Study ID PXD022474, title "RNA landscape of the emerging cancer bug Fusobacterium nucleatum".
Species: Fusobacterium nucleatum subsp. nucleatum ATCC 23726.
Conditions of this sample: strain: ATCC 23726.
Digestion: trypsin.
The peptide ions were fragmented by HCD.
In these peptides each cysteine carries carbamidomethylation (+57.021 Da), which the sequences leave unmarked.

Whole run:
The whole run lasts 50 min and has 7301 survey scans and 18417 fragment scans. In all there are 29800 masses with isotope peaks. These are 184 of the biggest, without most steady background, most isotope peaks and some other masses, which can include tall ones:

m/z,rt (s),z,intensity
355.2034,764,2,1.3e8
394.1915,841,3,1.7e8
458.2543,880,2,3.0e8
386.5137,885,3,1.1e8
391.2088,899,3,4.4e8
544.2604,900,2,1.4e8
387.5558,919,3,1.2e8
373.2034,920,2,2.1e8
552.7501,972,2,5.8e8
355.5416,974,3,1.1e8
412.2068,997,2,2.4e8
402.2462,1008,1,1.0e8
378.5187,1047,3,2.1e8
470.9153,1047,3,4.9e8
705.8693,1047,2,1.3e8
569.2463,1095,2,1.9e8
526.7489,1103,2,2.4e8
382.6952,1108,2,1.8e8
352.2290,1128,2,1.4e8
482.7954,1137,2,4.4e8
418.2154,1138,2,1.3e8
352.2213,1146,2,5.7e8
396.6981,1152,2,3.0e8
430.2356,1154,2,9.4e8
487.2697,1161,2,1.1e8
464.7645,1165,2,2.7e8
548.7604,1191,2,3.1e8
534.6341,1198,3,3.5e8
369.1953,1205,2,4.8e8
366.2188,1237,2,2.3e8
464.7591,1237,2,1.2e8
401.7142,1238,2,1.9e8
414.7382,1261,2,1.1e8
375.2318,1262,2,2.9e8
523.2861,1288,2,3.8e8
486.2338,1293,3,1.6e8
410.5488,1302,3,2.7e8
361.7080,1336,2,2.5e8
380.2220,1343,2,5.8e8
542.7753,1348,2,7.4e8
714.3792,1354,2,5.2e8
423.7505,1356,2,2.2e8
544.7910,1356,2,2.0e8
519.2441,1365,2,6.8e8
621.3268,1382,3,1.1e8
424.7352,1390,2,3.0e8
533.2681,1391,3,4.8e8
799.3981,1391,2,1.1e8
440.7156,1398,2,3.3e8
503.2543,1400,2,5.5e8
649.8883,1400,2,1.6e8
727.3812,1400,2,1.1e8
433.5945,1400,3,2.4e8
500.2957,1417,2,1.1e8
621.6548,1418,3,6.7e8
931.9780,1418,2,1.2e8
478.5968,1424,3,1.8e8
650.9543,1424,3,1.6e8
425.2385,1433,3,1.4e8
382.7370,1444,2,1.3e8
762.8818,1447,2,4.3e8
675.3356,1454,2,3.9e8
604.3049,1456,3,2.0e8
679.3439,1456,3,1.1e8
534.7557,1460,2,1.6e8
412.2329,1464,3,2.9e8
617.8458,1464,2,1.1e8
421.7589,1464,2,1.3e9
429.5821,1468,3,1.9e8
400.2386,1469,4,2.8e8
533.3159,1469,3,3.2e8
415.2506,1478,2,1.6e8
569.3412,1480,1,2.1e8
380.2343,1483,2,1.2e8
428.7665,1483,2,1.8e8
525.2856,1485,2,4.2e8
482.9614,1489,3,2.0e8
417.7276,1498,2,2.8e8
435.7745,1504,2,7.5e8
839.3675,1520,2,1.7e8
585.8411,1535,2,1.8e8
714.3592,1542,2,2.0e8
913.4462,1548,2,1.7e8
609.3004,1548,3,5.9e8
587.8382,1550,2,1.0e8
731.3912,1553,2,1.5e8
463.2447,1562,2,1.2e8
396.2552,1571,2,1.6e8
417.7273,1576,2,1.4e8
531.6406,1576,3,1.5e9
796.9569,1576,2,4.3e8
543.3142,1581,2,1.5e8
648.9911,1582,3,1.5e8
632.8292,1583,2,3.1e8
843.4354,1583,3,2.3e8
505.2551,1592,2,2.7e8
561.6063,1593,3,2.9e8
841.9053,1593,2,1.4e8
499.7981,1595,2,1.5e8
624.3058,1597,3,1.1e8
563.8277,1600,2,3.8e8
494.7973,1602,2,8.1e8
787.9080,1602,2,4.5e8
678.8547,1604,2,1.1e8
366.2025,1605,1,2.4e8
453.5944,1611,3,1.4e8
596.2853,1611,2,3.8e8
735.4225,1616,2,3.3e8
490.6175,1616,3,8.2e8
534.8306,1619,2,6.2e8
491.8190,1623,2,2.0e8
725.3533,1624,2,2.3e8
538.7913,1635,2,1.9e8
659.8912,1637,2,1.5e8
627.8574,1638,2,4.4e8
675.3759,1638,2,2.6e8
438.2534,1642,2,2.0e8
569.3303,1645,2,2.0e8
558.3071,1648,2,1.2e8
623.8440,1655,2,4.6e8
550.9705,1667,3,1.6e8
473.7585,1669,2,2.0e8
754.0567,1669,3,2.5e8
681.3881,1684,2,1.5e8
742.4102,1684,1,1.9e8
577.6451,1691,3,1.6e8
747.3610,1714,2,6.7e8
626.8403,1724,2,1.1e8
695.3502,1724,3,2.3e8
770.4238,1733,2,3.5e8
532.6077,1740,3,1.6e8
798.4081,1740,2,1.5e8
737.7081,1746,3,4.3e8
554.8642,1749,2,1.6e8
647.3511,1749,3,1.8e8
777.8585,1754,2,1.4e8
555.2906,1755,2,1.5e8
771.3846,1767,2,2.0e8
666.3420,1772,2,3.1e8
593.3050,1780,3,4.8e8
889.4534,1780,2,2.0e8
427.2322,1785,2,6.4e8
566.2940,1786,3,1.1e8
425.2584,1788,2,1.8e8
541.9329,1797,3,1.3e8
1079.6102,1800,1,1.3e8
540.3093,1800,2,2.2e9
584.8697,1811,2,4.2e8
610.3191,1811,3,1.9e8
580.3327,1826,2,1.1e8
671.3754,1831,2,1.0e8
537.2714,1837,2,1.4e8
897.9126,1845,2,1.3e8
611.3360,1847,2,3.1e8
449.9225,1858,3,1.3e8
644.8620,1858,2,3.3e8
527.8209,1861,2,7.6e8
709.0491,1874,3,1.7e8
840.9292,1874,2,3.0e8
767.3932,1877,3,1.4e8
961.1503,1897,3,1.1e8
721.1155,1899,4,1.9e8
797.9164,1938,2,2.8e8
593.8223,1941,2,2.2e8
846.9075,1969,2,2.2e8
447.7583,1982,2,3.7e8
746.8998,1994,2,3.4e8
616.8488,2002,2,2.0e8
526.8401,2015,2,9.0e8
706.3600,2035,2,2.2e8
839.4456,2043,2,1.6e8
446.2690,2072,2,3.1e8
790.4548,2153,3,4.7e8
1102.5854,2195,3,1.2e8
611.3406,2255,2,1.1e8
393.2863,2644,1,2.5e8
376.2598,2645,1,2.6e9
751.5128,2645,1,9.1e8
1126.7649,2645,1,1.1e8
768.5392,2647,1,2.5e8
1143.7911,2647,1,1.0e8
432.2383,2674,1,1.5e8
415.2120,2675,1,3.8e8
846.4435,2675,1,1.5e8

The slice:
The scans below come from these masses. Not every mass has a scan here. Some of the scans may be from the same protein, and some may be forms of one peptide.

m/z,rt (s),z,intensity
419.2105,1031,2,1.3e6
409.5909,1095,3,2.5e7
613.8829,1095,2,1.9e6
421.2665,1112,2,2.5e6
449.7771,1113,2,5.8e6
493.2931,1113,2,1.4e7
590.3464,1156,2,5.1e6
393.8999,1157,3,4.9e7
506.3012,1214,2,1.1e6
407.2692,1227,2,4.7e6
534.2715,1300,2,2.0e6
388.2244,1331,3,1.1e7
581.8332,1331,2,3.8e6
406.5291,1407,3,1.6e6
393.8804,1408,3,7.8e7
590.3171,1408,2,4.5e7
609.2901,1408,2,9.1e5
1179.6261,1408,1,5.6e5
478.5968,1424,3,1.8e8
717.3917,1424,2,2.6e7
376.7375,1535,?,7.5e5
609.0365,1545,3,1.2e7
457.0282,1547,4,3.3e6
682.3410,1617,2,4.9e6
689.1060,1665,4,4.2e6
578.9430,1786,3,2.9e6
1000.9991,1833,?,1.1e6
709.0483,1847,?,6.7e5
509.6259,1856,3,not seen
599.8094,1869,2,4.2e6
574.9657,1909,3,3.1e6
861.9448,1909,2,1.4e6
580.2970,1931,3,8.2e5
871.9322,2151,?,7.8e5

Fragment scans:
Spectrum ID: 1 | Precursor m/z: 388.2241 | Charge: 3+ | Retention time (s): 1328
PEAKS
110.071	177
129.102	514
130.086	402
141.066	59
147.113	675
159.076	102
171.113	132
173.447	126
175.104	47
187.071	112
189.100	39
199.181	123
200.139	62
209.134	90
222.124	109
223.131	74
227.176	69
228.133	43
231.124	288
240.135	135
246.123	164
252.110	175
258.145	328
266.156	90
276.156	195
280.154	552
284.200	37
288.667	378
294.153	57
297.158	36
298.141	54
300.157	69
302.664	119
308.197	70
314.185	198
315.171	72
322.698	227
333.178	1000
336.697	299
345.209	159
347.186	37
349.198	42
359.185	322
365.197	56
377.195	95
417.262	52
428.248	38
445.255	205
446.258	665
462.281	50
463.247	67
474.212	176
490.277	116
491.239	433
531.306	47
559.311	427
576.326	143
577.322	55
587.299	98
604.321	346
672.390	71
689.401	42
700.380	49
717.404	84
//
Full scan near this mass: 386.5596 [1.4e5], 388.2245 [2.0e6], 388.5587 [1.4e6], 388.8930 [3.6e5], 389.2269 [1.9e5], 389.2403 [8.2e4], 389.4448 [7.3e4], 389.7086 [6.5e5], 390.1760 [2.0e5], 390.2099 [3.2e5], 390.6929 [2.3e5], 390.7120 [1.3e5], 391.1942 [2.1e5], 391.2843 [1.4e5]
Fragment assignments: y1+ +K (147.113) | y2+ +E (276.156) | y3+ +G (333.178) | y4+ +I (446.258) | b2+ +(-17.03)-QK (240.135) | b3+ +H (377.195) | b3++ (189.100) | b4+ +N (491.239) | b4++ (246.123) | b5+ +L (604.321) | b5++ (302.664) | b6+ +L (717.404) | y1-H2O+ (129.102) | y1-NH3+ (130.086) | y2-H2O+ (258.145) | y4-H2O+ (428.248) | b2-H2O+ (222.124) | b3-H2O+ (359.185) | b4-NH3+ (474.212) | b5-NH3+ (587.299) | b5-NH3++ (294.153) | b6-NH3+ (700.380) | a3+ (349.198) | a5+ (576.326) | int. GE-CO (159.076) | int. IG (171.113) | int. GE (187.071) | int. LL-CO (199.181) | int. NL-CO (200.139) | int. LL (227.176) | int. NL (228.133) | int. HN (252.110) | int. IGE (300.157) | immonium H (110.071)
Call: (-17.03)-QKHNLLIGEK
Estimated confidence: firm
From: Cell shape-determining protein MreB (ppx, D5RDX3)

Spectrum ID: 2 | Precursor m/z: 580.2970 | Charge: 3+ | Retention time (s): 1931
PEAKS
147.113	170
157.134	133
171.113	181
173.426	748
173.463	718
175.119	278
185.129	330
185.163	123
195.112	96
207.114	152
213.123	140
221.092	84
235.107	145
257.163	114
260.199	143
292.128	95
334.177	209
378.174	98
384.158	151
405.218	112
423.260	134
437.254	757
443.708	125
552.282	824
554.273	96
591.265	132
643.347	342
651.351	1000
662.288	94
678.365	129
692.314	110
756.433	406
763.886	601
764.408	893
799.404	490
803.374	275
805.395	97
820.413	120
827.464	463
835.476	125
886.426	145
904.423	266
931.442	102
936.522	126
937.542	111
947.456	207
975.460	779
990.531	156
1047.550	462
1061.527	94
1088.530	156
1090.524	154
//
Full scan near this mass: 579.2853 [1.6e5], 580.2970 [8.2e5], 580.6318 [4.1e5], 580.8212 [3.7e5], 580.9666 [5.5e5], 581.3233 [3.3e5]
Fragment assignments: y1+ +R (175.119) | y3+ +YV (437.254) | y4+ +D (552.282) | y5+ +V (651.351) | y7+ +AI (835.476) | y8+ +T (936.522) | y13++ (763.886) | y14++ +A (799.404) | b2+ +(+42.01)-VA (213.123) | b7+ (803.374) | b8+ +T (904.423) | b9+ +A (975.460) | y2-NH3+ (257.163) | b2-H2O+ (195.112) | b8-H2O++ (443.708) | a2+ (185.129)
Call: (+42.01)-VAGDRFDTAIVDYVR
Estimated confidence: fair
From: Cell shape-determining protein MreB (ppx, D5RDX3), if the peptide is right

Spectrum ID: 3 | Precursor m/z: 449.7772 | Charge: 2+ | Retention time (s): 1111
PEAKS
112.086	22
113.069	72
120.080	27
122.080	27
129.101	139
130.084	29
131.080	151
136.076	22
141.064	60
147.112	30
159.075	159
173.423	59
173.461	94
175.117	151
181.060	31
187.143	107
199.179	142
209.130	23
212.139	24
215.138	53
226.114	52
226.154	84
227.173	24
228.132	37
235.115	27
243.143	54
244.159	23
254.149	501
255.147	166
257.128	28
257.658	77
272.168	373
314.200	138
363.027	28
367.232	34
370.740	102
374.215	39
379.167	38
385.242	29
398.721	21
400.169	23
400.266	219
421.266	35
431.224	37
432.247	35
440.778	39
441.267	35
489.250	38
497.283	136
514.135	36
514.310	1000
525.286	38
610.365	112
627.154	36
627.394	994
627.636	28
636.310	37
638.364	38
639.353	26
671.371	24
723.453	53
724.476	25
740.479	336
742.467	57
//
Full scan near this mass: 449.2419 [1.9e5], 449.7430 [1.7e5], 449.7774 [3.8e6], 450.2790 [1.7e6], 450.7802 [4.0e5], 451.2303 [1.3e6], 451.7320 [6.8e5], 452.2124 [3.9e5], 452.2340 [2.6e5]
Fragment assignments: y1+ +R (175.117) | y2+ +P (272.168) | y3+ +K (400.266) | y4+ +N (514.310) | y4++ (257.658) | y6+ +LL (740.479) | y6++ (370.740) | y7++ +T (421.266) | b2+ +GT (159.075) | b4+ +LL (385.242) | b6+ +NK (627.394) | b6++ (314.200) | y2-NH3+ (255.147) | y4-NH3+ (497.283) | y6-NH3+ (723.453) | b2-H2O+ (141.064) | b3-H2O+ (254.149) | b4-H2O+ (367.232) | b6-NH3+ (610.365) | a2+ (131.080) | p-H2O++ (440.778) | p-NH3++ (441.267) | int. TL-CO (187.143) | int. LL-CO (199.179) | int. TL (215.138) | int. KP (226.154) | int. LL (227.173) | int. LN (228.132) | int. NK (243.143) | immonium R-NH3 (112.086)
Call: GTLLNKPR
Estimated confidence: firm
From: Cell shape-determining protein MreB (ppx, D5RDX3)

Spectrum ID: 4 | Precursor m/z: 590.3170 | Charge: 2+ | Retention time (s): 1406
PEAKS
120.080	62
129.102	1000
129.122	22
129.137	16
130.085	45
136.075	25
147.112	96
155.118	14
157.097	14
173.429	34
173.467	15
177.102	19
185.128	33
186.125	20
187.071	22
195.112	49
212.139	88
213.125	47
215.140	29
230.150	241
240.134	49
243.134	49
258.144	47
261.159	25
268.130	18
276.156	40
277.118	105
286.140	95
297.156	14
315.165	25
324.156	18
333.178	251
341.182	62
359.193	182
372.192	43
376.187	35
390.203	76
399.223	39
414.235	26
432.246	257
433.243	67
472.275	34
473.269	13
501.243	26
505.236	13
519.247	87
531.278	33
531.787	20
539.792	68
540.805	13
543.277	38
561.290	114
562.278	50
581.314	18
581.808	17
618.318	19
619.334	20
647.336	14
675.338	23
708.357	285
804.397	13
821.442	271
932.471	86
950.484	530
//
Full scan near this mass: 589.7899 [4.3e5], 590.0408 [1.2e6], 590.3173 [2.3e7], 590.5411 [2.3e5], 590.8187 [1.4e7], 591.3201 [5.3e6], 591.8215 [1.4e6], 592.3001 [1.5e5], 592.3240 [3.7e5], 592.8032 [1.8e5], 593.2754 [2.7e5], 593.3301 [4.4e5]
Fragment assignments: y1+ +K (147.112) | y2+ +E (276.156) | y3+ +G (333.178) | y4+ +V (432.246) | y5+ +E (561.290) | y6+ +F (708.357) | y7+ +I (821.442) | y8+ +E (950.484) | y9++ +K (539.792) | b2+ +TK (230.150) | b3+ +E (359.193) | b4+ +I (472.275) | y1-H2O+ (129.102) | y1-NH3+ (130.085) | y2-H2O+ (258.144) | y3-H2O+ (315.165) | y4-H2O+ (414.235) | y5-H2O+ (543.277) | y8-H2O+ (932.471) | y9-NH3++ (531.278) | b2-H2O+ (212.139) | b2-NH3+ (213.125) | b3-H2O+ (341.182) | p-H2O++ (581.314) | p-NH3++ (581.808) | int. VG (157.097) | int. GE (187.071) | int. EI-CO (215.140) | int. EI (243.134) | int. IF (261.159) | int. EVG-H2O (268.130) | int. FE (277.118) | int. EVG (286.140) | int. EIF-H2O (372.192) | int. FEV (376.187) | int. EIF (390.203) | int. EIFE (519.247) | immonium F (120.080)
Call: TKEIFEVGEK
Estimated confidence: firm
From: Cell shape-determining protein MreB (ppx, D5RDX3)

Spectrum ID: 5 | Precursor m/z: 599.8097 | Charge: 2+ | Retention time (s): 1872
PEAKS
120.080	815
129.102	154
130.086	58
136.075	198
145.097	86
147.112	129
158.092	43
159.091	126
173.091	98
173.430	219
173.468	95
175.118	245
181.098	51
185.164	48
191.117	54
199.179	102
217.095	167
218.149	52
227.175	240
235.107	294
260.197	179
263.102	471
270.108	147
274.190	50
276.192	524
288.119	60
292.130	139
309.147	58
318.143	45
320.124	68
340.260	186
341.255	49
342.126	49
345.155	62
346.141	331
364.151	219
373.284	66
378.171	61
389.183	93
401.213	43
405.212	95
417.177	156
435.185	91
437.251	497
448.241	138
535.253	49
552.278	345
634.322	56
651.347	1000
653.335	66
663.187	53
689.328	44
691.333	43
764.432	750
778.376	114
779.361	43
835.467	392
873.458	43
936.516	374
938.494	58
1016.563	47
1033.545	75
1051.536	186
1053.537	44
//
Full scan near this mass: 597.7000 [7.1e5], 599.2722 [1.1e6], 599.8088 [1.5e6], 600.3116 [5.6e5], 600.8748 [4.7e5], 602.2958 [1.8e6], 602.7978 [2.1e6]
Fragment assignments: y1+ +R (175.118) | y2+ +V (274.190) | y3+ +Y (437.251) | y4+ +D (552.278) | y5+ +V (651.347) | y6+ +I (764.432) | y7+ +A (835.467) | y8+ +T (936.516) | y9+ +D (1051.536) | b2+ +FD (263.102) | b3+ +T (364.151) | b4+ +A (435.185) | y1-NH3+ (158.092) | y4-NH3+ (535.253) | y5-NH3+ (634.322) | b3-H2O+ (346.141) | b4-H2O+ (417.177) | a2+ (235.107) | int. TA-CO (145.097) | int. TA (173.091) | int. DTA-H2O (270.108) | int. DTA (288.119) | immonium F (120.080) | immonium Y (136.075)
Call: FDTAIVDYVR
Estimated confidence: firm
From: Cell shape-determining protein MreB (ppx, D5RDX3)

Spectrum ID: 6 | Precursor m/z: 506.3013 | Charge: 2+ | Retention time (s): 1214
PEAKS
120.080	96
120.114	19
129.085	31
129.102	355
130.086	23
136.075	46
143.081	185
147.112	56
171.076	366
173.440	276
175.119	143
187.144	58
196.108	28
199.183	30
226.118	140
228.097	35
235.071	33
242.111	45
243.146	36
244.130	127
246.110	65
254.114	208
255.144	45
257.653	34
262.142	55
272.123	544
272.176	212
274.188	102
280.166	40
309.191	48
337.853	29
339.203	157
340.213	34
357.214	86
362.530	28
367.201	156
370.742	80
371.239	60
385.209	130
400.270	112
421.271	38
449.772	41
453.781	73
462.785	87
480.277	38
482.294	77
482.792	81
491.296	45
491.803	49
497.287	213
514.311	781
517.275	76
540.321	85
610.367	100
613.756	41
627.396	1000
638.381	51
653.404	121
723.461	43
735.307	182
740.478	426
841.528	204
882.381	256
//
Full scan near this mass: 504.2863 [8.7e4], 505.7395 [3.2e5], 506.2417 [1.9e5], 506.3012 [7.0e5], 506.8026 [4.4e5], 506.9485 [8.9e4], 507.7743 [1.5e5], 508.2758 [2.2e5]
Compared with scan 3, the neutral mass is about 113.05 Da heavier. Shared peaks include that scan's y1+, y2+, y3+, y4+, y6+, y6++ and y7++. Shifted by that mass: scan 3's b2+ to 272.123 (b3+ here).
Fragment assignments: y1+ +R (175.119) | y2+ +P (272.176) | y3+ +K (400.270) | y4+ +N (514.311) | y5+ +L (627.396) | y6+ +L (740.478) | y6++ (370.742) | y7+ +T (841.528) | y7++ (421.271) | y8++ +G (449.772) | b2+ +(+26.02)-SG (171.076) | b3+ +T (272.123) | b4+ +L (385.209) | y2-NH3+ (255.144) | y5-NH3+ (610.367) | y6-NH3+ (723.461) | b3-H2O+ (254.114) | b4-H2O+ (367.201) | b5-H2O+ (480.277) | a2+ (143.081) | a3+ (244.130) | a4+ (357.214) | p-H2O++ (497.287) | int. NK (243.146)
Call: (+26.02)-SGTLLNKPR
Estimated confidence: good
From: Cell shape-determining protein MreB (ppx, D5RDX3)

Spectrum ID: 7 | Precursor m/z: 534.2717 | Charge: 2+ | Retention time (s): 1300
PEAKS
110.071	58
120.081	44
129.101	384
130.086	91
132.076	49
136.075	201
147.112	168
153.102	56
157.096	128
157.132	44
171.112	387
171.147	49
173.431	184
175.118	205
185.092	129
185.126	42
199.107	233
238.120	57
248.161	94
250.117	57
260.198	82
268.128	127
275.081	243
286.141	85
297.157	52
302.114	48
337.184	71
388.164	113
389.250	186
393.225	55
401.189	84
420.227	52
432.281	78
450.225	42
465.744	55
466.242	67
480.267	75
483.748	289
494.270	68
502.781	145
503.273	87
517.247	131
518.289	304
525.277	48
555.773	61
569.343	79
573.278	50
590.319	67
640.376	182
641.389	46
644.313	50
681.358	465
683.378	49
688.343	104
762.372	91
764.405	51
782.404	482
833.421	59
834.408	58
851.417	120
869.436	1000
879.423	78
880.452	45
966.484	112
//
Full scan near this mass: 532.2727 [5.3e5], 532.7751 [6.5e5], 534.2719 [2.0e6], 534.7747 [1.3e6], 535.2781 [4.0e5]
Fragment assignments: y1+ +R (175.118) | y3+ +TI (389.250) | y4+ +E (518.289) | y5+ +Y (681.358) | y6+ +T (782.404) | y7+ +S (869.436) | y8+ +P (966.484) | y8++ (483.748) | b2+ +TP (199.107) | b3+ +S (286.141) | y6-H2O+ (764.405) | y7-H2O+ (851.417) | b3-H2O+ (268.128) | a2+ (171.112) | int. PS-CO (157.096) | int. PS (185.092) | immonium Y (136.075)
Call: TPSTYETIR
Estimated confidence: firm
From: Cell shape-determining protein MreB (ppx, D5RDX3)

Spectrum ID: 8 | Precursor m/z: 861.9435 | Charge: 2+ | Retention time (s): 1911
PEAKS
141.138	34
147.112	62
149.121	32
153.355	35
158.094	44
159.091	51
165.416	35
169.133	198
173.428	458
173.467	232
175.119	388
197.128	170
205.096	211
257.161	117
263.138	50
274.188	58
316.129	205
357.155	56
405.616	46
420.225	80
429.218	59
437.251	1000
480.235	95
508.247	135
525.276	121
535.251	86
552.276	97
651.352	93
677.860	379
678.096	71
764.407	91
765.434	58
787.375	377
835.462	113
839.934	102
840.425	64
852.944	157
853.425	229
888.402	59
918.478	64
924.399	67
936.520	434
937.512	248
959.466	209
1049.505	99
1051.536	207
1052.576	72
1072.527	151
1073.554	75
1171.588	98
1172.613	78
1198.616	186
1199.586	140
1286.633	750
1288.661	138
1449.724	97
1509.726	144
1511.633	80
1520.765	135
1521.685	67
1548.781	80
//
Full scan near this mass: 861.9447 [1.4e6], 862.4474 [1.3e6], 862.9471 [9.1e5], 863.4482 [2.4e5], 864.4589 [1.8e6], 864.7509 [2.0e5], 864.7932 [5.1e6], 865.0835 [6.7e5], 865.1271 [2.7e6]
Compared with scan 5, this peptide measures about 524.27 Da heavier. Shared peaks include scan 5's y1+, y2+, y3+, y4+, y5+, y7+, y8+ and y9+. Shifted by that mass: that scan's b2+ to 787.375 (b7+ here), b4+ to 959.466 (b9+ here).
Fragment assignments: y1+ +R (175.119) | y2+ +V (274.188) | y3+ +Y (437.251) | y4+ +D (552.276) | y5+ +V (651.352) | y7+ +AI (835.462) | y8+ +T (936.520) | y9+ +D (1051.536) | y10+ +F (1198.616) | y11++ +R (677.860) | b2+ +(+26.02)-VA (197.128) | b5+ +GDR (525.276) | b7+ +FD (787.375) | b9+ +TA (959.466) | b9++ (480.235) | b10+ +I (1072.527) | b11+ +V (1171.588) | b12+ +D (1286.633) | b13+ +Y (1449.724) | b14+ +V (1548.781) | y1-NH3+ (158.094) | y2-NH3+ (257.161) | y3-NH3+ (420.225) | y4-NH3+ (535.251) | y13-NH3+ (1509.726) | b5-NH3+ (508.247) | a2+ (169.133) | a14+ (1520.765) | p-H2O++ (852.944) | p-NH3++ (853.425) | int. YV (263.138)
Call: (+26.02)-VAGDRFDTAIVDYVR
Estimated confidence: good
From: Cell shape-determining protein MreB (ppx, D5RDX3)

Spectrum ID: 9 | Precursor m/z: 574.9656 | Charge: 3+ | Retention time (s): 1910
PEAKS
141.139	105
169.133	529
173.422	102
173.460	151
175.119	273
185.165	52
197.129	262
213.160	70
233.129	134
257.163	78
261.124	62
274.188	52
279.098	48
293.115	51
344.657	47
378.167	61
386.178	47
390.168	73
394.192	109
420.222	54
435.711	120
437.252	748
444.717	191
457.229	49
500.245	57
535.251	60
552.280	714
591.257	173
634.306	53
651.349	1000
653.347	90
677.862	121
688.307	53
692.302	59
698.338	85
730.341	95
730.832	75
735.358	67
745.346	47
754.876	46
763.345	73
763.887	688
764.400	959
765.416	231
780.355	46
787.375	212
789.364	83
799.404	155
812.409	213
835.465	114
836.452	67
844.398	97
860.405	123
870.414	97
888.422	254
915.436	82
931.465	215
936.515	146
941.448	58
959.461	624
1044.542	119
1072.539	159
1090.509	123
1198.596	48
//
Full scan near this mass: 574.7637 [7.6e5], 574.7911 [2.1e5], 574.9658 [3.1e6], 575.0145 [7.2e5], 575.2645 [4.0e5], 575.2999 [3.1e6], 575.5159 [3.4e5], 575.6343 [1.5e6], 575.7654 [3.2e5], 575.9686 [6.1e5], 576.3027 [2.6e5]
The same neutral mass as scan 8, at another charge and at about the same time. Shared peaks include that scan's y1+, y2+, y3+, y4+, y5+, y7+, y8+ and y11++.
Fragment assignments: y1+ +R (175.119) | y2+ +V (274.188) | y3+ +Y (437.252) | y4+ +D (552.280) | y5+ +V (651.349) | y7+ +AI (835.465) | y8+ +T (936.515) | y11++ +RFD (677.862) | y13++ +GD (763.887) | y14++ +A (799.404) | b2+ +(+26.02)-VA (197.129) | b7+ (787.375) | b7++ (394.192) | b8+ +T (888.422) | b8++ (444.717) | b9+ +A (959.461) | b10+ +I (1072.539) | y2-NH3+ (257.163) | y3-NH3+ (420.222) | y4-NH3+ (535.251) | y13-H2O++ (754.876) | b8-H2O+ (870.414) | b8-H2O++ (435.711) | b9-H2O+ (941.448) | a2+ (169.133) | a9+ (931.465) | a10+ (1044.542) | int. IV-CO (185.165) | int. IV (213.160) | int. DY (279.098) | int. VDY (378.167)
Call: (+26.02)-VAGDRFDTAIVDYVR
Estimated confidence: fair
From: Cell shape-determining protein MreB (ppx, D5RDX3), if the peptide is right

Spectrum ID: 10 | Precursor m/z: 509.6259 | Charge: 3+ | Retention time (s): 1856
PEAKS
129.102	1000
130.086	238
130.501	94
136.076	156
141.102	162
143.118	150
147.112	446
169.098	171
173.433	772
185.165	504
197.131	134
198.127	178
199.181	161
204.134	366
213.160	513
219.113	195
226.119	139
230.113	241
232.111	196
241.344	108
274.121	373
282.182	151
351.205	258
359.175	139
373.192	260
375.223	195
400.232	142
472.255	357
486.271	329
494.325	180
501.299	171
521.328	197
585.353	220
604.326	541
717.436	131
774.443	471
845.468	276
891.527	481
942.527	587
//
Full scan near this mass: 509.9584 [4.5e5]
Fragment assignments: y1+ +K (147.112) | y3+ +VE (375.223) | y5+ +TQ (604.326) | y7+ +GI (774.443) | y8+ +A (845.468) | y9+ +P (942.527) | b2+ +VI (213.160) | b4+ +IC (486.271) | b5+ +V (585.353) | y1-H2O+ (129.102) | y1-NH3+ (130.086) | a2+ (185.165) | int. PAG (226.119) | int. ICV (373.192)
Call: VIICVPAGITQVEK
Estimated confidence: firm
From: Cell shape-determining protein MreB (ppx, D5RDX3)

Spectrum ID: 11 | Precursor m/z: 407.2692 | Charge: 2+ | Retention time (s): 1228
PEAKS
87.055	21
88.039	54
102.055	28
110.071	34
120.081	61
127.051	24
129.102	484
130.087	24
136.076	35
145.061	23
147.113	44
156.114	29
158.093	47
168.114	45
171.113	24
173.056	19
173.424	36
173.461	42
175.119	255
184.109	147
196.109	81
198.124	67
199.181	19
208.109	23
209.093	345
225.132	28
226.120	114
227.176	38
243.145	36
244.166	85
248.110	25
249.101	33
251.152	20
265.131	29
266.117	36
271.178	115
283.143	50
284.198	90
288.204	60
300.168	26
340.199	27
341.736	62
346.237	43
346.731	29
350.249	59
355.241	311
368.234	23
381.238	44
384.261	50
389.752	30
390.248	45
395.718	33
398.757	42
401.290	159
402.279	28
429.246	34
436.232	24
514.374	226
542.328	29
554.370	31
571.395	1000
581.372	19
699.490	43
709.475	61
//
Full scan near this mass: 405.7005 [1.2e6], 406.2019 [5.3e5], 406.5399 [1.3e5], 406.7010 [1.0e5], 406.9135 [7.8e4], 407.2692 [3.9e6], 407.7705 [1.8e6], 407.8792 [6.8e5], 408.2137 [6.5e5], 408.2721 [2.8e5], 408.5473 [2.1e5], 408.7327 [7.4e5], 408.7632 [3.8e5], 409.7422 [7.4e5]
Fragment assignments: y1+ +R (175.119) | y2+ +L (288.204) | y3+ +I (401.290) | y4+ +I (514.374) | y5+ +G (571.395) | y6+ +K (699.490) | y6++ (350.249) | b2+ +NK (243.145) | b3+ +G (300.168) | y1-NH3+ (158.093) | y2-NH3+ (271.178) | y3-NH3+ (384.261) | y5-NH3+ (554.370) | y6-NH3++ (341.736) | b2-H2O+ (225.132) | b2-NH3+ (226.120) | b3-NH3+ (283.143) | b4-H2O++ (198.124) | a1+ (87.055) | p-NH3++ (398.757) | int. GI (171.113) | int. II-CO (199.181) | int. II (227.176) | int. GII (284.198)
Call: NKGIILR
Estimated confidence: firm
From: Cell shape-determining protein MreB (ppx, D5RDX3)

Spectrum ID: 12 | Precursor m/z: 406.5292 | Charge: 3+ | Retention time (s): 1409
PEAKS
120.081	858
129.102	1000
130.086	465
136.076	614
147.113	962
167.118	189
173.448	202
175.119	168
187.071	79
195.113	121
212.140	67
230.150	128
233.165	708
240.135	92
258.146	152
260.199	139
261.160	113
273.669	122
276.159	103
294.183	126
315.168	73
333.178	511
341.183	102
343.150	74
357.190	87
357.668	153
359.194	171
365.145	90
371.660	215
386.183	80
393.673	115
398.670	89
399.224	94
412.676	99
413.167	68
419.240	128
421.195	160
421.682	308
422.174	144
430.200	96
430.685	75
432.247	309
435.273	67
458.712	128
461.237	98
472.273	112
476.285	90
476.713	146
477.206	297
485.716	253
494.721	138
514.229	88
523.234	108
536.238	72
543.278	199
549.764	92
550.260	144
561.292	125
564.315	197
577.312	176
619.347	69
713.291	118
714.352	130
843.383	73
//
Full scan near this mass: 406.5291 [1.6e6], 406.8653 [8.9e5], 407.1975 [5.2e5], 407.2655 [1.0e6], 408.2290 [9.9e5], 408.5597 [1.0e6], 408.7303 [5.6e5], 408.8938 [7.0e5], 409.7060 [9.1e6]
Relative to scan 4, this peptide measures about 37.95 Da heavier. Shared peaks include scan 4's b2+, b3+, b4+, y1+, y2+, y3+ and y4+.
Fragment assignments: y1+ +K (147.113) | y2+ +E (276.159) | y3+ +G (333.178) | y4+ +V (432.247) | y7++ +IFE(+37.95) (430.200) | y8++ +E (494.721) | b2+ +TK (230.150) | b3+ +E (359.194) | b4+ +I (472.273) | b5+ +F (619.347) | b6++ +E(+37.95) (393.673) | b9++ +VGE (536.238) | y1-H2O+ (129.102) | y1-NH3+ (130.086) | y2-H2O+ (258.146) | y3-H2O+ (315.168) | y6-NH3++ (365.145) | y7-H2O++ (421.195) | y7-NH3++ (421.682) | y8-H2O++ (485.716) | y9-H2O++ (549.764) | y9-NH3++ (550.260) | b2-H2O+ (212.140) | b3-H2O+ (341.183) | int. GE (187.071) | int. IF-CO (233.165) | int. IF (261.160) | immonium F (120.081)
Call: TKEIFEVGEK plus a calcium ion in place of two protons (+37.947 Da), site not determined
Estimated confidence: good
From: Cell shape-determining protein MreB (ppx, D5RDX3)

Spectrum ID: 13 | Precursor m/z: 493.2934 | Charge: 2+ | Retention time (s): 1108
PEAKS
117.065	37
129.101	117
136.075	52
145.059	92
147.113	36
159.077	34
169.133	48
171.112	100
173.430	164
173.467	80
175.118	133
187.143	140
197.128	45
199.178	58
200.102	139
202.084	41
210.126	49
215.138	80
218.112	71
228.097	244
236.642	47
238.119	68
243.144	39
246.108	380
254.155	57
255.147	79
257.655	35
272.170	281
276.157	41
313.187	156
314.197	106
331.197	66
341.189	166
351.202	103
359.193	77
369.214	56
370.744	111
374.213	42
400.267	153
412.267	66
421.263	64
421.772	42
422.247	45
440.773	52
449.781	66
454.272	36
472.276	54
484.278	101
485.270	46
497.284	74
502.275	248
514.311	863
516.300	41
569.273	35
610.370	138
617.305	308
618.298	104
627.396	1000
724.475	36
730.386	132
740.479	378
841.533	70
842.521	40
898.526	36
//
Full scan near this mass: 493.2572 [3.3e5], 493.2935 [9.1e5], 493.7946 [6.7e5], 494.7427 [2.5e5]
Compared with scan 6, this peptide measures about 26.02 Da lighter. Recurring here: scan 6's y3+, y4+, y5+, y6+, y6++, y7+, y7++ and y8++. Shifted by that mass: scan 6's b2+ to 145.059, b3+ to 246.108, b4+ to 359.193.
Fragment assignments: y1+ +R (175.118) | y2+ +P (272.170) | y3+ +K (400.267) | y4+ +N (514.311) | y4++ (257.655) | y5+ +L (627.396) | y5++ (314.197) | y6+ +L (740.479) | y6++ (370.744) | y7+ +T (841.533) | y7++ (421.263) | y8++ +G (449.781) | b2+ +SG (145.059) | b3+ +T (246.108) | b4+ +L (359.193) | b5+ +L (472.276) | y2-NH3+ (255.147) | y4-NH3+ (497.284) | y5-NH3+ (610.370) | y7-H2O++ (412.267) | y8-H2O++ (440.773) | b3-H2O+ (228.097) | b5-H2O+ (454.272) | a2+ (117.065) | a3+ (218.112) | a4+ (331.197) | p-H2O++ (484.278) | int. GT (159.077) | int. TL-CO (187.143) | int. TL-H2O (197.128) | int. TL (215.138) | int. NK (243.144)
Call: SGTLLNKPR
Estimated confidence: firm
From: Cell shape-determining protein MreB (ppx, D5RDX3)

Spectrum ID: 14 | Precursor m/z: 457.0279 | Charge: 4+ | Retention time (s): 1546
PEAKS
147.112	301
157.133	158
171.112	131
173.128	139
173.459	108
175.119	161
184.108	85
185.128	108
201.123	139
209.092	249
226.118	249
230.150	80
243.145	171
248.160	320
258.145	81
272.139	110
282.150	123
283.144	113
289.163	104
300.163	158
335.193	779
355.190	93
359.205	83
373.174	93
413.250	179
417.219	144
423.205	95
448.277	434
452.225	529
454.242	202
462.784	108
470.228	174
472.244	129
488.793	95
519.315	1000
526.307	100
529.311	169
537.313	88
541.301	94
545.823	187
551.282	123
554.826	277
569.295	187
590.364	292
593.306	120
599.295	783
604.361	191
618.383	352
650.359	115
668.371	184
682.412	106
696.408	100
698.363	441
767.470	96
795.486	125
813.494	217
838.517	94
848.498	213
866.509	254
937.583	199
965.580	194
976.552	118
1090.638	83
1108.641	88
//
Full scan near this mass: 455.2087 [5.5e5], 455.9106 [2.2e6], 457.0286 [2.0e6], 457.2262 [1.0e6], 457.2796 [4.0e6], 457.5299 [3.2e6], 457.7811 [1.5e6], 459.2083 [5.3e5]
Fragment assignments: y1+ +K (147.112) | y2+ +T (248.160) | y3+ +S (335.193) | y4+ +I (448.277) | y5+ +A (519.315) | y6+ +V (618.383) | b2+ +NK (243.145) | b3+ +G (300.163) | b4+ +I (413.250) | b8++ (462.784) | b10+ +PS (1108.641) | b10++ (554.826) | b11++ +V (604.361) | y2-H2O+ (230.150) | b2-NH3+ (226.118) | b10-H2O+ (1090.638) | b10-H2O++ (545.823)
Call: NKGIILREPSVVAISTK
Estimated confidence: firm
From: Cell shape-determining protein MreB (ppx, D5RDX3)

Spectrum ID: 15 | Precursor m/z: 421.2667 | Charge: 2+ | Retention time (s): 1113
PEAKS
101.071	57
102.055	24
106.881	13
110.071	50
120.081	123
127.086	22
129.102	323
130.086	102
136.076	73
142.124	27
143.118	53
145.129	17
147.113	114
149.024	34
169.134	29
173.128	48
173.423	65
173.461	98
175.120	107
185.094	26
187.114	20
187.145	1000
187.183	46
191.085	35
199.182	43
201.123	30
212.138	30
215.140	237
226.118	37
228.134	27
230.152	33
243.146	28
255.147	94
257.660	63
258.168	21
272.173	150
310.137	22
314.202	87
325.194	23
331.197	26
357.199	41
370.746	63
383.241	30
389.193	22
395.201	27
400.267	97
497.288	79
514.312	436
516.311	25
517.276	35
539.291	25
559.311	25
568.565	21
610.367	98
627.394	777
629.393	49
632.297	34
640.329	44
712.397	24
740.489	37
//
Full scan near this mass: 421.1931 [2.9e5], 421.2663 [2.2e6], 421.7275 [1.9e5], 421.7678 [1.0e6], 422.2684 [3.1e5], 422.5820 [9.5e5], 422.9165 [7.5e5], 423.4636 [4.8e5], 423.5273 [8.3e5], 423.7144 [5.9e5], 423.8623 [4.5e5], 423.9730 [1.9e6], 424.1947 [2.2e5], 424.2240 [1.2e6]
Against scan 3, this peptide measures about 57.02 Da lighter. The two peak together, so the shorter may have broken off the longer in the ion source. The peaks in common include that scan's y1+, y2+, y3+, y4+, y4++, y6+ and y6++.
Fragment assignments: y1+ +R (175.120) | y2+ +P (272.173) | y3+ +K (400.267) | y4+ +N (514.312) | y4++ (257.660) | y5+ +L (627.394) | y5++ (314.202) | y6+ +L (740.489) | y6++ (370.746) | b2+ +TL (215.140) | y2-NH3+ (255.147) | y3-NH3+ (383.241) | y4-NH3+ (497.288) | y5-NH3+ (610.367) | a2+ (187.145) | int. LN (228.134) | int. NK (243.146)
Call: TLLNKPR
Estimated confidence: firm
From: Cell shape-determining protein MreB (ppx, D5RDX3)

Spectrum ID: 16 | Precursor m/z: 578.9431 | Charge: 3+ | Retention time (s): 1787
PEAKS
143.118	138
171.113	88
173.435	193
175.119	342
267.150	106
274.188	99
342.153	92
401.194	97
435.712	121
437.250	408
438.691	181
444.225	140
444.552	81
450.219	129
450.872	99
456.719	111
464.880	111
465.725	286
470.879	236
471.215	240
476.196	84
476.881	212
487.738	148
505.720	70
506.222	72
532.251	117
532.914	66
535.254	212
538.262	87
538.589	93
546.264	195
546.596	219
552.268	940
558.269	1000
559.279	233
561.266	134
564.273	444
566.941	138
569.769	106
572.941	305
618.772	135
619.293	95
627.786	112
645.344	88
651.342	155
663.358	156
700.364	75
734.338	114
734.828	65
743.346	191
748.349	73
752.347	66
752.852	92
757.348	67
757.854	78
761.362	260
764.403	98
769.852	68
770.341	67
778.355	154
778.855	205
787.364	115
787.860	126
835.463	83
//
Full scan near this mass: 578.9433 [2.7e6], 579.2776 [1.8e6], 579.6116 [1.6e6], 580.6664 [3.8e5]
Fragment assignments: no ion series assigned
Call: no reliable match

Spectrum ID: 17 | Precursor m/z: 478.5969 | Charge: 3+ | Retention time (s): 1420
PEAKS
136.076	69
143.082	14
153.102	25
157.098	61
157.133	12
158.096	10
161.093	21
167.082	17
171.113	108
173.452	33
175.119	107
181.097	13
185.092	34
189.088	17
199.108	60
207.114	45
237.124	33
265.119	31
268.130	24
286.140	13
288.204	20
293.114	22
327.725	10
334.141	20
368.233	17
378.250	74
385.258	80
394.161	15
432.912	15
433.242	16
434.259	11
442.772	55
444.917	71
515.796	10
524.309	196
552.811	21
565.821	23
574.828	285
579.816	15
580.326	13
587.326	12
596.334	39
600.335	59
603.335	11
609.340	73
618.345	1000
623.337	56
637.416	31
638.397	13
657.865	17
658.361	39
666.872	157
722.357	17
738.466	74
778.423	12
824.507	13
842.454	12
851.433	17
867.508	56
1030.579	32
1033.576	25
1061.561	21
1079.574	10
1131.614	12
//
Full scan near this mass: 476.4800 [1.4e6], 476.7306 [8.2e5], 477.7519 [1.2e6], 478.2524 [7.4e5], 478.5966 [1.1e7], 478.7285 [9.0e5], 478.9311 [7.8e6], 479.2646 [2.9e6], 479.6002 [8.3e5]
Against scan 7, the neutral mass is about 366.24 Da heavier. Recurring here: scan 7's b2+, b3+ and y1+. Moved by the same mass, divided by the ion's charge: that scan's y8++ to 666.872 (y11++ here).
Fragment assignments: y1+ +R (175.119) | y2+ +L (288.204) | y3+ +P (385.258) | y5++ +IR (327.725) | y6++ +T (378.250) | y7++ +E (442.772) | y8++ +Y (524.309) | y9++ +T (574.828) | y10++ +S (618.345) | y11++ +P (666.872) | y11+++ (444.917) | b2+ +TP (199.108) | b3+ +S (286.140) | y1-NH3+ (158.096) | y3-NH3+ (368.233) | y5-NH3+ (637.416) | y6-NH3+ (738.466) | y7-NH3+ (867.508) | y7-NH3++ (434.259) | y8-NH3+ (1030.579) | y8-NH3++ (515.796) | y9-NH3+ (1131.614) | y9-H2O++ (565.821) | y10-H2O++ (609.340) | y11-H2O++ (657.865) | y11-NH3++ (658.361) | b2-H2O+ (181.097) | b3-H2O+ (268.130) | a2+ (171.113) | int. PS-CO (157.098) | int. ST-CO (161.093) | int. PS-H2O (167.082) | int. PS (185.092) | int. ST (189.088) | int. TY-CO (237.124) | int. TY (265.119) | int. YE (293.114) | int. TYE (394.161) | immonium Y (136.076)
Call: TPSTYETIRPLR
Estimated confidence: firm
From: Cell shape-determining protein MreB (ppx, D5RDX3)

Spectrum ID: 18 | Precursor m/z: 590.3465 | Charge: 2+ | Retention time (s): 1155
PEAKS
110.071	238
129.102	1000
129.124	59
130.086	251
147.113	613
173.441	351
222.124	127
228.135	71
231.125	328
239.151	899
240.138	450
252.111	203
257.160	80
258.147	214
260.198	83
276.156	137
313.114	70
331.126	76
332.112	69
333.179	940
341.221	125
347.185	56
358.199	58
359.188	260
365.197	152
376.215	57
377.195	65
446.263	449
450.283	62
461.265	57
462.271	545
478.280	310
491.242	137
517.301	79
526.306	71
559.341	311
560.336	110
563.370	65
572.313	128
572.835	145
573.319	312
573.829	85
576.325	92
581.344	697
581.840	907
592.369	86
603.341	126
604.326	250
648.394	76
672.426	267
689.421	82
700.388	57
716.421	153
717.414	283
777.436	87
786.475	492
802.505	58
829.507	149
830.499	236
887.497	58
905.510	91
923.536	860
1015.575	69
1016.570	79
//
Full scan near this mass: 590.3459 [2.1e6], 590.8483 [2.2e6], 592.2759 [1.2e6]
Against scan 1, the neutral mass is about 17.03 Da heavier. The peaks in common include that scan's y1+, y2+, y3+ and y4+. Shifted by that mass: scan 1's b2+ to 257.160.
Fragment assignments: y1+ +K (147.113) | y2+ +E (276.156) | y3+ +G (333.179) | y4+ +I (446.263) | y5+ +L (559.341) | y6+ +L (672.426) | y7+ +N (786.475) | y8+ +H (923.536) | y8++ (462.271) | b2+ +QK (257.160) | b9++ (517.301) | y1-H2O+ (129.102) | y1-NH3+ (130.086) | y2-H2O+ (258.147) | y8-H2O+ (905.510) | b2-H2O+ (239.151) | b2-NH3+ (240.138) | b3-H2O+ (376.215) | b3-NH3+ (377.195) | b4-NH3+ (491.242) | b5-H2O+ (603.341) | b5-NH3+ (604.326) | b6-H2O+ (716.421) | b6-NH3+ (717.414) | b7-H2O+ (829.507) | b7-NH3+ (830.499) | b8-NH3+ (887.497) | b9-H2O+ (1015.575) | b9-NH3+ (1016.570) | p-H2O++ (581.344) | p-NH3++ (581.840) | int. NL (228.135) | int. HN (252.111) | int. NLL (341.221) | int. HNL (365.197) | int. HNLL (478.280) | immonium H (110.071)
Call: QKHNLLIGEK
Estimated confidence: firm
From: Cell shape-determining protein MreB (ppx, D5RDX3)

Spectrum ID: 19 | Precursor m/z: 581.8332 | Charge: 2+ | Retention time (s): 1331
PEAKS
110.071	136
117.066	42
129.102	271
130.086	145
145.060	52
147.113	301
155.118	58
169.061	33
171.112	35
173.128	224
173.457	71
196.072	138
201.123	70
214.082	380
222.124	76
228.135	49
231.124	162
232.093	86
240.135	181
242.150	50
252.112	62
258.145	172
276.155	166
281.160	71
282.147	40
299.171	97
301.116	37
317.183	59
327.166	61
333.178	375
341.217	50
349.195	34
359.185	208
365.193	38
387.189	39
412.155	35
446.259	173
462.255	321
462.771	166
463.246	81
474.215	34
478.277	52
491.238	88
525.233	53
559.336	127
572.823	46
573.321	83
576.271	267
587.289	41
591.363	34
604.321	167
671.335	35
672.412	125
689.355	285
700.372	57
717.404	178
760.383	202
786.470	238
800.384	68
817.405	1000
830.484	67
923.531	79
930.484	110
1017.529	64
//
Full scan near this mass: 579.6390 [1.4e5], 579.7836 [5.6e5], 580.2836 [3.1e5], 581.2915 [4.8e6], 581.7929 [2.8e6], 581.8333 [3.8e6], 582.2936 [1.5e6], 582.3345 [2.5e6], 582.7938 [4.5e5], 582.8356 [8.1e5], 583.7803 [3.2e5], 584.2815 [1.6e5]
The same neutral mass as scan 1, in a different charge state and at about the same time. Recurring here: that scan's b2+, b4+, b5+, b6+, y1+, y2+, y3+ and y4+.
Fragment assignments: y1+ +K (147.113) | y2+ +E (276.155) | y3+ +G (333.178) | y4+ +I (446.259) | y7+ +NLL (786.470) | y8+ +H (923.531) | b2+ +(-17.03)-QK (240.135) | b4+ +HN (491.238) | b5+ +L (604.321) | b6+ +L (717.404) | b7+ +I (830.484) | y1-H2O+ (129.102) | y1-NH3+ (130.086) | y2-H2O+ (258.145) | b2-H2O+ (222.124) | b3-H2O+ (359.185) | b4-NH3+ (474.215) | b5-NH3+ (587.289) | b6-NH3+ (700.372) | a3+ (349.195) | p-H2O++ (572.823) | p-NH3++ (573.321) | int. NLL (341.217) | int. HNL (365.193) | int. HNLL (478.277) | immonium H (110.071)
Call: (-17.03)-QKHNLLIGEK
Estimated confidence: firm
From: Cell shape-determining protein MreB (ppx, D5RDX3)
Probably co-isolated: GSSLGALNGEEK, charge 2, m/z 581.29; its peaks: b2+ (145.060) | b3+ (232.093) | y7+ (760.383) | y8+ (817.405) | y9+ (930.484)

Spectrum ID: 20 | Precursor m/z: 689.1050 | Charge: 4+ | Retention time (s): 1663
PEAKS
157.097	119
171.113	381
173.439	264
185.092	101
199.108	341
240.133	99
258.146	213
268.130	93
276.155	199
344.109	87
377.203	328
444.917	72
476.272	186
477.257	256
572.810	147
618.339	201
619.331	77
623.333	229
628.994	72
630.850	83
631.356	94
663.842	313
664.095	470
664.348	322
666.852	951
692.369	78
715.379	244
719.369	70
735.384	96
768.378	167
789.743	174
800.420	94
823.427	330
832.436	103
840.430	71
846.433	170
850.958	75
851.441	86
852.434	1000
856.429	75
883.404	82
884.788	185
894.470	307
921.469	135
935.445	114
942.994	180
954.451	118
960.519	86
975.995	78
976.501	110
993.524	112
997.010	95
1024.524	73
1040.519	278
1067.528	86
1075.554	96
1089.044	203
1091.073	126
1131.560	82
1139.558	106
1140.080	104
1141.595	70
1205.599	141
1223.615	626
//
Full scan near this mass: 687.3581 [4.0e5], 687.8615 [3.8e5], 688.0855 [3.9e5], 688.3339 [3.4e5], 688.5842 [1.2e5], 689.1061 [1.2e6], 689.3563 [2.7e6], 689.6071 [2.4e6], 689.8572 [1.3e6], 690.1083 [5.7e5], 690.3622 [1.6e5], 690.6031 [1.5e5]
Fragment assignments: y2+ +EK (276.155) | y3+ +T (377.203) | y4+ +V (476.272) | y6+ +YE (768.378) | y7+ +D (883.404) | y9+ +IA (1067.528) | y11+ +GV (1223.615) | y18+++ (692.369) | y19+++ +E (735.384) | y20+++ +Y (789.743) | y21+++ +T (823.427) | y22+++ +S (852.434) | y23+++ +P (884.788) | y23++++ (663.842) | b2+ +TP (199.108) | b18++ (993.524) | y11-H2O+ (1205.599) | b3-H2O+ (268.130) | a2+ (171.113) | a3+ (258.146) | int. GV (157.097) | int. PS (185.092) | y23++++ iso1 (664.095) | y23++++ iso2 (664.348)
Call: TPSTYETIRPLRN(+0.98)GVIADYEVTEK
Estimated confidence: fair
Alternatives: TPSTYETIRPLR(+0.98)NGVIADYEVTEK (speculative)
Positional isomers that this scan does not fully resolve.
From: Cell shape-determining protein MreB (ppx, D5RDX3)

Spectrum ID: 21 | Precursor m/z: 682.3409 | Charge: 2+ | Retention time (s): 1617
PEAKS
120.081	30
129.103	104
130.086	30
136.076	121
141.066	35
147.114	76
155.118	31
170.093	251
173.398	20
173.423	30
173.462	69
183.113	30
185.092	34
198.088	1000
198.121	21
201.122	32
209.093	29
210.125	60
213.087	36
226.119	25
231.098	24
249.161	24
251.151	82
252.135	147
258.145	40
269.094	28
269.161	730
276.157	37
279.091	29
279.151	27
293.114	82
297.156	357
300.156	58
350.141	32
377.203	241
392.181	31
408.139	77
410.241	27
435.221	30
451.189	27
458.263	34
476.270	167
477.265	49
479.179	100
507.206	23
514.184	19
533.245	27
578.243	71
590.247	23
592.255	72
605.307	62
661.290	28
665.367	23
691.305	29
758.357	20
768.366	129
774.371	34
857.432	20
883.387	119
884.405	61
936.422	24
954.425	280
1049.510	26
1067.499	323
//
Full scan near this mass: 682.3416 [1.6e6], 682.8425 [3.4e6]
Fragment assignments: y1+ +K (147.114) | y2+ +E (276.157) | y3+ +T (377.203) | y4+ +V (476.270) | y5+ +E (605.307) | y6+ +Y (768.366) | y7+ +D (883.387) | y8+ +A (954.425) | b1+ +(+26.02)-N (141.066) | b2+ +G (198.088) | b3+ +V (297.156) | b4+ +I (410.241) | y1-H2O+ (129.103) | y1-NH3+ (130.086) | y2-H2O+ (258.145) | y4-H2O+ (458.263) | y8-H2O+ (936.422) | y9-H2O+ (1049.510) | a2+ (170.093) | a3+ (269.161) | int. VT-H2O (183.113) | int. VT (201.122) | int. TE-H2O (213.087) | int. TE (231.098) | int. YE (293.114) | int. IAD (300.156) | int. YEV (392.181) | int. DYE (408.139) | int. ADYE (479.179) | int. DYEV (507.206) | immonium Y (136.076)
Call: (+26.02)-NGVIADYEVTEK
Estimated confidence: good
From: Cell shape-determining protein MreB (ppx, D5RDX3)

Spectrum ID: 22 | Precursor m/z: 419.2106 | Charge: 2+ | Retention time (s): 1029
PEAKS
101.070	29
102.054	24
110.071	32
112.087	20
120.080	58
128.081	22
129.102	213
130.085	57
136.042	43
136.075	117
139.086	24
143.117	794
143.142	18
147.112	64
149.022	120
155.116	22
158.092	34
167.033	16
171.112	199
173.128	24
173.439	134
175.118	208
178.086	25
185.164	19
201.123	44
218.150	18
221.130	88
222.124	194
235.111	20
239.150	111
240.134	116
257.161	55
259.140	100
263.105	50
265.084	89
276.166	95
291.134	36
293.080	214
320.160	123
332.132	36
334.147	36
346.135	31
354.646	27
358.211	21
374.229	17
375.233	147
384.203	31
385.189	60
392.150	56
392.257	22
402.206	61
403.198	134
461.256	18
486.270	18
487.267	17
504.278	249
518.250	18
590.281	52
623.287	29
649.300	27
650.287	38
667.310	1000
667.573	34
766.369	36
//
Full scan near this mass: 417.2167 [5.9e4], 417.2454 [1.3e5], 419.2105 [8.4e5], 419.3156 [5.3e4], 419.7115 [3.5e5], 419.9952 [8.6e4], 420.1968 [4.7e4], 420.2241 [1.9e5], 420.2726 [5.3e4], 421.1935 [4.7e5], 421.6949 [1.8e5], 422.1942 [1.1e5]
Fragment assignments: y1+ +R (175.118) | y2+ +T (276.166) | y3+ +V (375.233) | y4+ +E (504.278) | y5+ +M(+31.99) (667.310) | y6+ +V (766.369) | b2+ +AV (171.112) | b3+ +M(+31.99) (334.147) | y1-NH3+ (158.092) | y2-NH3+ (259.140) | y3-NH3+ (358.211) | y4-H2O+ (486.270) | y5-H2O+ (649.300) | y5-NH3+ (650.287) | a2+ (143.117) | int. VT-CO (173.128) | int. VT (201.123) | int. VM(+31.99)-CO (235.111) | int. VM(+31.99) (263.105) | int. M(+31.99)E-CO (265.084) | int. M(+31.99)E (293.080) | int. VM(+31.99)E (392.150) | immonium E (102.054) | immonium R-NH3 (112.087)
Call: AVM(+31.99)EVTR
Estimated confidence: good
From: Cell shape-determining protein MreB (ppx, D5RDX3)

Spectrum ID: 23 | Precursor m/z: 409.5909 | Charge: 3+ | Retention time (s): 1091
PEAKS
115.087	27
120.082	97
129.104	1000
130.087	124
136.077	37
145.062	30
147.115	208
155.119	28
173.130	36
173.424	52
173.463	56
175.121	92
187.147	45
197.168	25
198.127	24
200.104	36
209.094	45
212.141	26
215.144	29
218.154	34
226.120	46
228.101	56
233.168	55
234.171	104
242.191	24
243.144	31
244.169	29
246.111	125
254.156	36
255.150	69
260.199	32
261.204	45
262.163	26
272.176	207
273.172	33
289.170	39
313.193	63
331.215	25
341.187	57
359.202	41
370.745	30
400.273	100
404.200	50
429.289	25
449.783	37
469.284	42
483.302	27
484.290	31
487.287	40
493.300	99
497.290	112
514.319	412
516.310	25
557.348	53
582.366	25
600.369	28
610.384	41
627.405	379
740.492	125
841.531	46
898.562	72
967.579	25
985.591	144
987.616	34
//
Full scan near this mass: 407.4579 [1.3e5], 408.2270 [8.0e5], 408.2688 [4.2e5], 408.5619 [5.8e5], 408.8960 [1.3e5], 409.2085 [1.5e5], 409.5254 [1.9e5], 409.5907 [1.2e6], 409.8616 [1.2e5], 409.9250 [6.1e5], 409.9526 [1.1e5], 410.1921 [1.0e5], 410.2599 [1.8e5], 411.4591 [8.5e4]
Relative to scan 13, this peptide measures about 241.18 Da heavier. Shared peaks include that scan's y2+, y3+, y4+, y5+, y6+, y6++, y7+ and y8++. Shifted by that mass: that scan's b3+ to 487.287 (b5+ here), b4+ to 600.369 (b6+ here).
Fragment assignments: y1+ +R (175.121) | y2+ +P (272.176) | y3+ +K (400.273) | y4+ +N (514.319) | y5+ +L (627.405) | y6+ +L (740.492) | y6++ (370.745) | y7+ +T (841.531) | y8+ +G (898.562) | y8++ (449.783) | y9+ +S (985.591) | y9++ (493.300) | y10++ +K (557.348) | b2+ +IK (242.191) | b5+ +SGT (487.287) | b6+ +L (600.369) | y2-NH3+ (255.150) | y4-NH3+ (497.290) | y5-NH3+ (610.384) | y9-H2O+ (967.579) | y9-H2O++ (484.290) | b5-H2O+ (469.284) | b6-H2O+ (582.366) | int. SG (145.062) | int. TL-CO (187.147) | int. TL (215.144) | int. SGT-H2O (228.101) | int. SGT (246.111)
Call: IKSGTLLNKPR
Estimated confidence: firm
From: Cell shape-determining protein MreB (ppx, D5RDX3)

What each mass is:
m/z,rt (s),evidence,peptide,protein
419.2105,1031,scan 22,AVM(+31.99)EVTR,ppx
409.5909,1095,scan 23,IKSGTLLNKPR,ppx
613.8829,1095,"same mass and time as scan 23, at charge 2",IKSGTLLNKPR,ppx
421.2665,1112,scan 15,TLLNKPR,ppx
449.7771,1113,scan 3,GTLLNKPR,ppx
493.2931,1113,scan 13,SGTLLNKPR,ppx
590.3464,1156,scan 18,QKHNLLIGEK,ppx
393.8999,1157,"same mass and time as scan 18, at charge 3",QKHNLLIGEK,ppx
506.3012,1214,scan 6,(+26.02)-SGTLLNKPR,ppx
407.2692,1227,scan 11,NKGIILR,ppx
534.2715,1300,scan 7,TPSTYETIR,ppx
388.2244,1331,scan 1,(-17.03)-QKHNLLIGEK,ppx
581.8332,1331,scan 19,(-17.03)-QKHNLLIGEK,ppx
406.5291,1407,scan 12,"TKEIFEVGEK plus a calcium ion in place of two protons (+37.947 Da), site not determined",ppx
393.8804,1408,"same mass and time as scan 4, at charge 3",TKEIFEVGEK,ppx
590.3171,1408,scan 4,TKEIFEVGEK,ppx
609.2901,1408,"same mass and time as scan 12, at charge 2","TKEIFEVGEK and a calcium ion in place of two protons (+37.947 Da), position not fixed by the fragments",ppx
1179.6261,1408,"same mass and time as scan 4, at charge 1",TKEIFEVGEK,ppx
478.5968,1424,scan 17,TPSTYETIRPLR,ppx
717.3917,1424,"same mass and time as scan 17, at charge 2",TPSTYETIRPLR,ppx
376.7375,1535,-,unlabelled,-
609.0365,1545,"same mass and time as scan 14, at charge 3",NKGIILREPSVVAISTK,ppx
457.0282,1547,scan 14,NKGIILREPSVVAISTK,ppx
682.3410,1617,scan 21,(+26.02)-NGVIADYEVTEK,ppx
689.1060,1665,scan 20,TPSTYETIRPLRN(+0.98)GVIADYEVTEK (site uncertain),ppx
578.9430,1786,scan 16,unlabelled,-
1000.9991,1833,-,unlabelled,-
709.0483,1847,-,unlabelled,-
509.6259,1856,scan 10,VIICVPAGITQVEK,ppx
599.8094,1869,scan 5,FDTAIVDYVR,ppx
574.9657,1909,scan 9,(+26.02)-VAGDRFDTAIVDYVR (uncertain),"ppx, if the peptide is right"
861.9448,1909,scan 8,(+26.02)-VAGDRFDTAIVDYVR,ppx
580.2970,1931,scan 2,(+42.01)-VAGDRFDTAIVDYVR (uncertain),"ppx, if the peptide is right"
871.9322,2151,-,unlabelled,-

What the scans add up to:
- Scans 1, 3, 4, 5, 6, 7, 8, 10, 11, 12, 13, 14, 15, 17, 18, 19, 20, 21, 22 and 23: 16 peptides of Cell shape-determining protein MreB (ppx, D5RDX3). These scans cover residues 37-63, 71-94, 103-127, 129-135 and 193-217 of its 354 residues. Scans 2 and 9 may belong here too.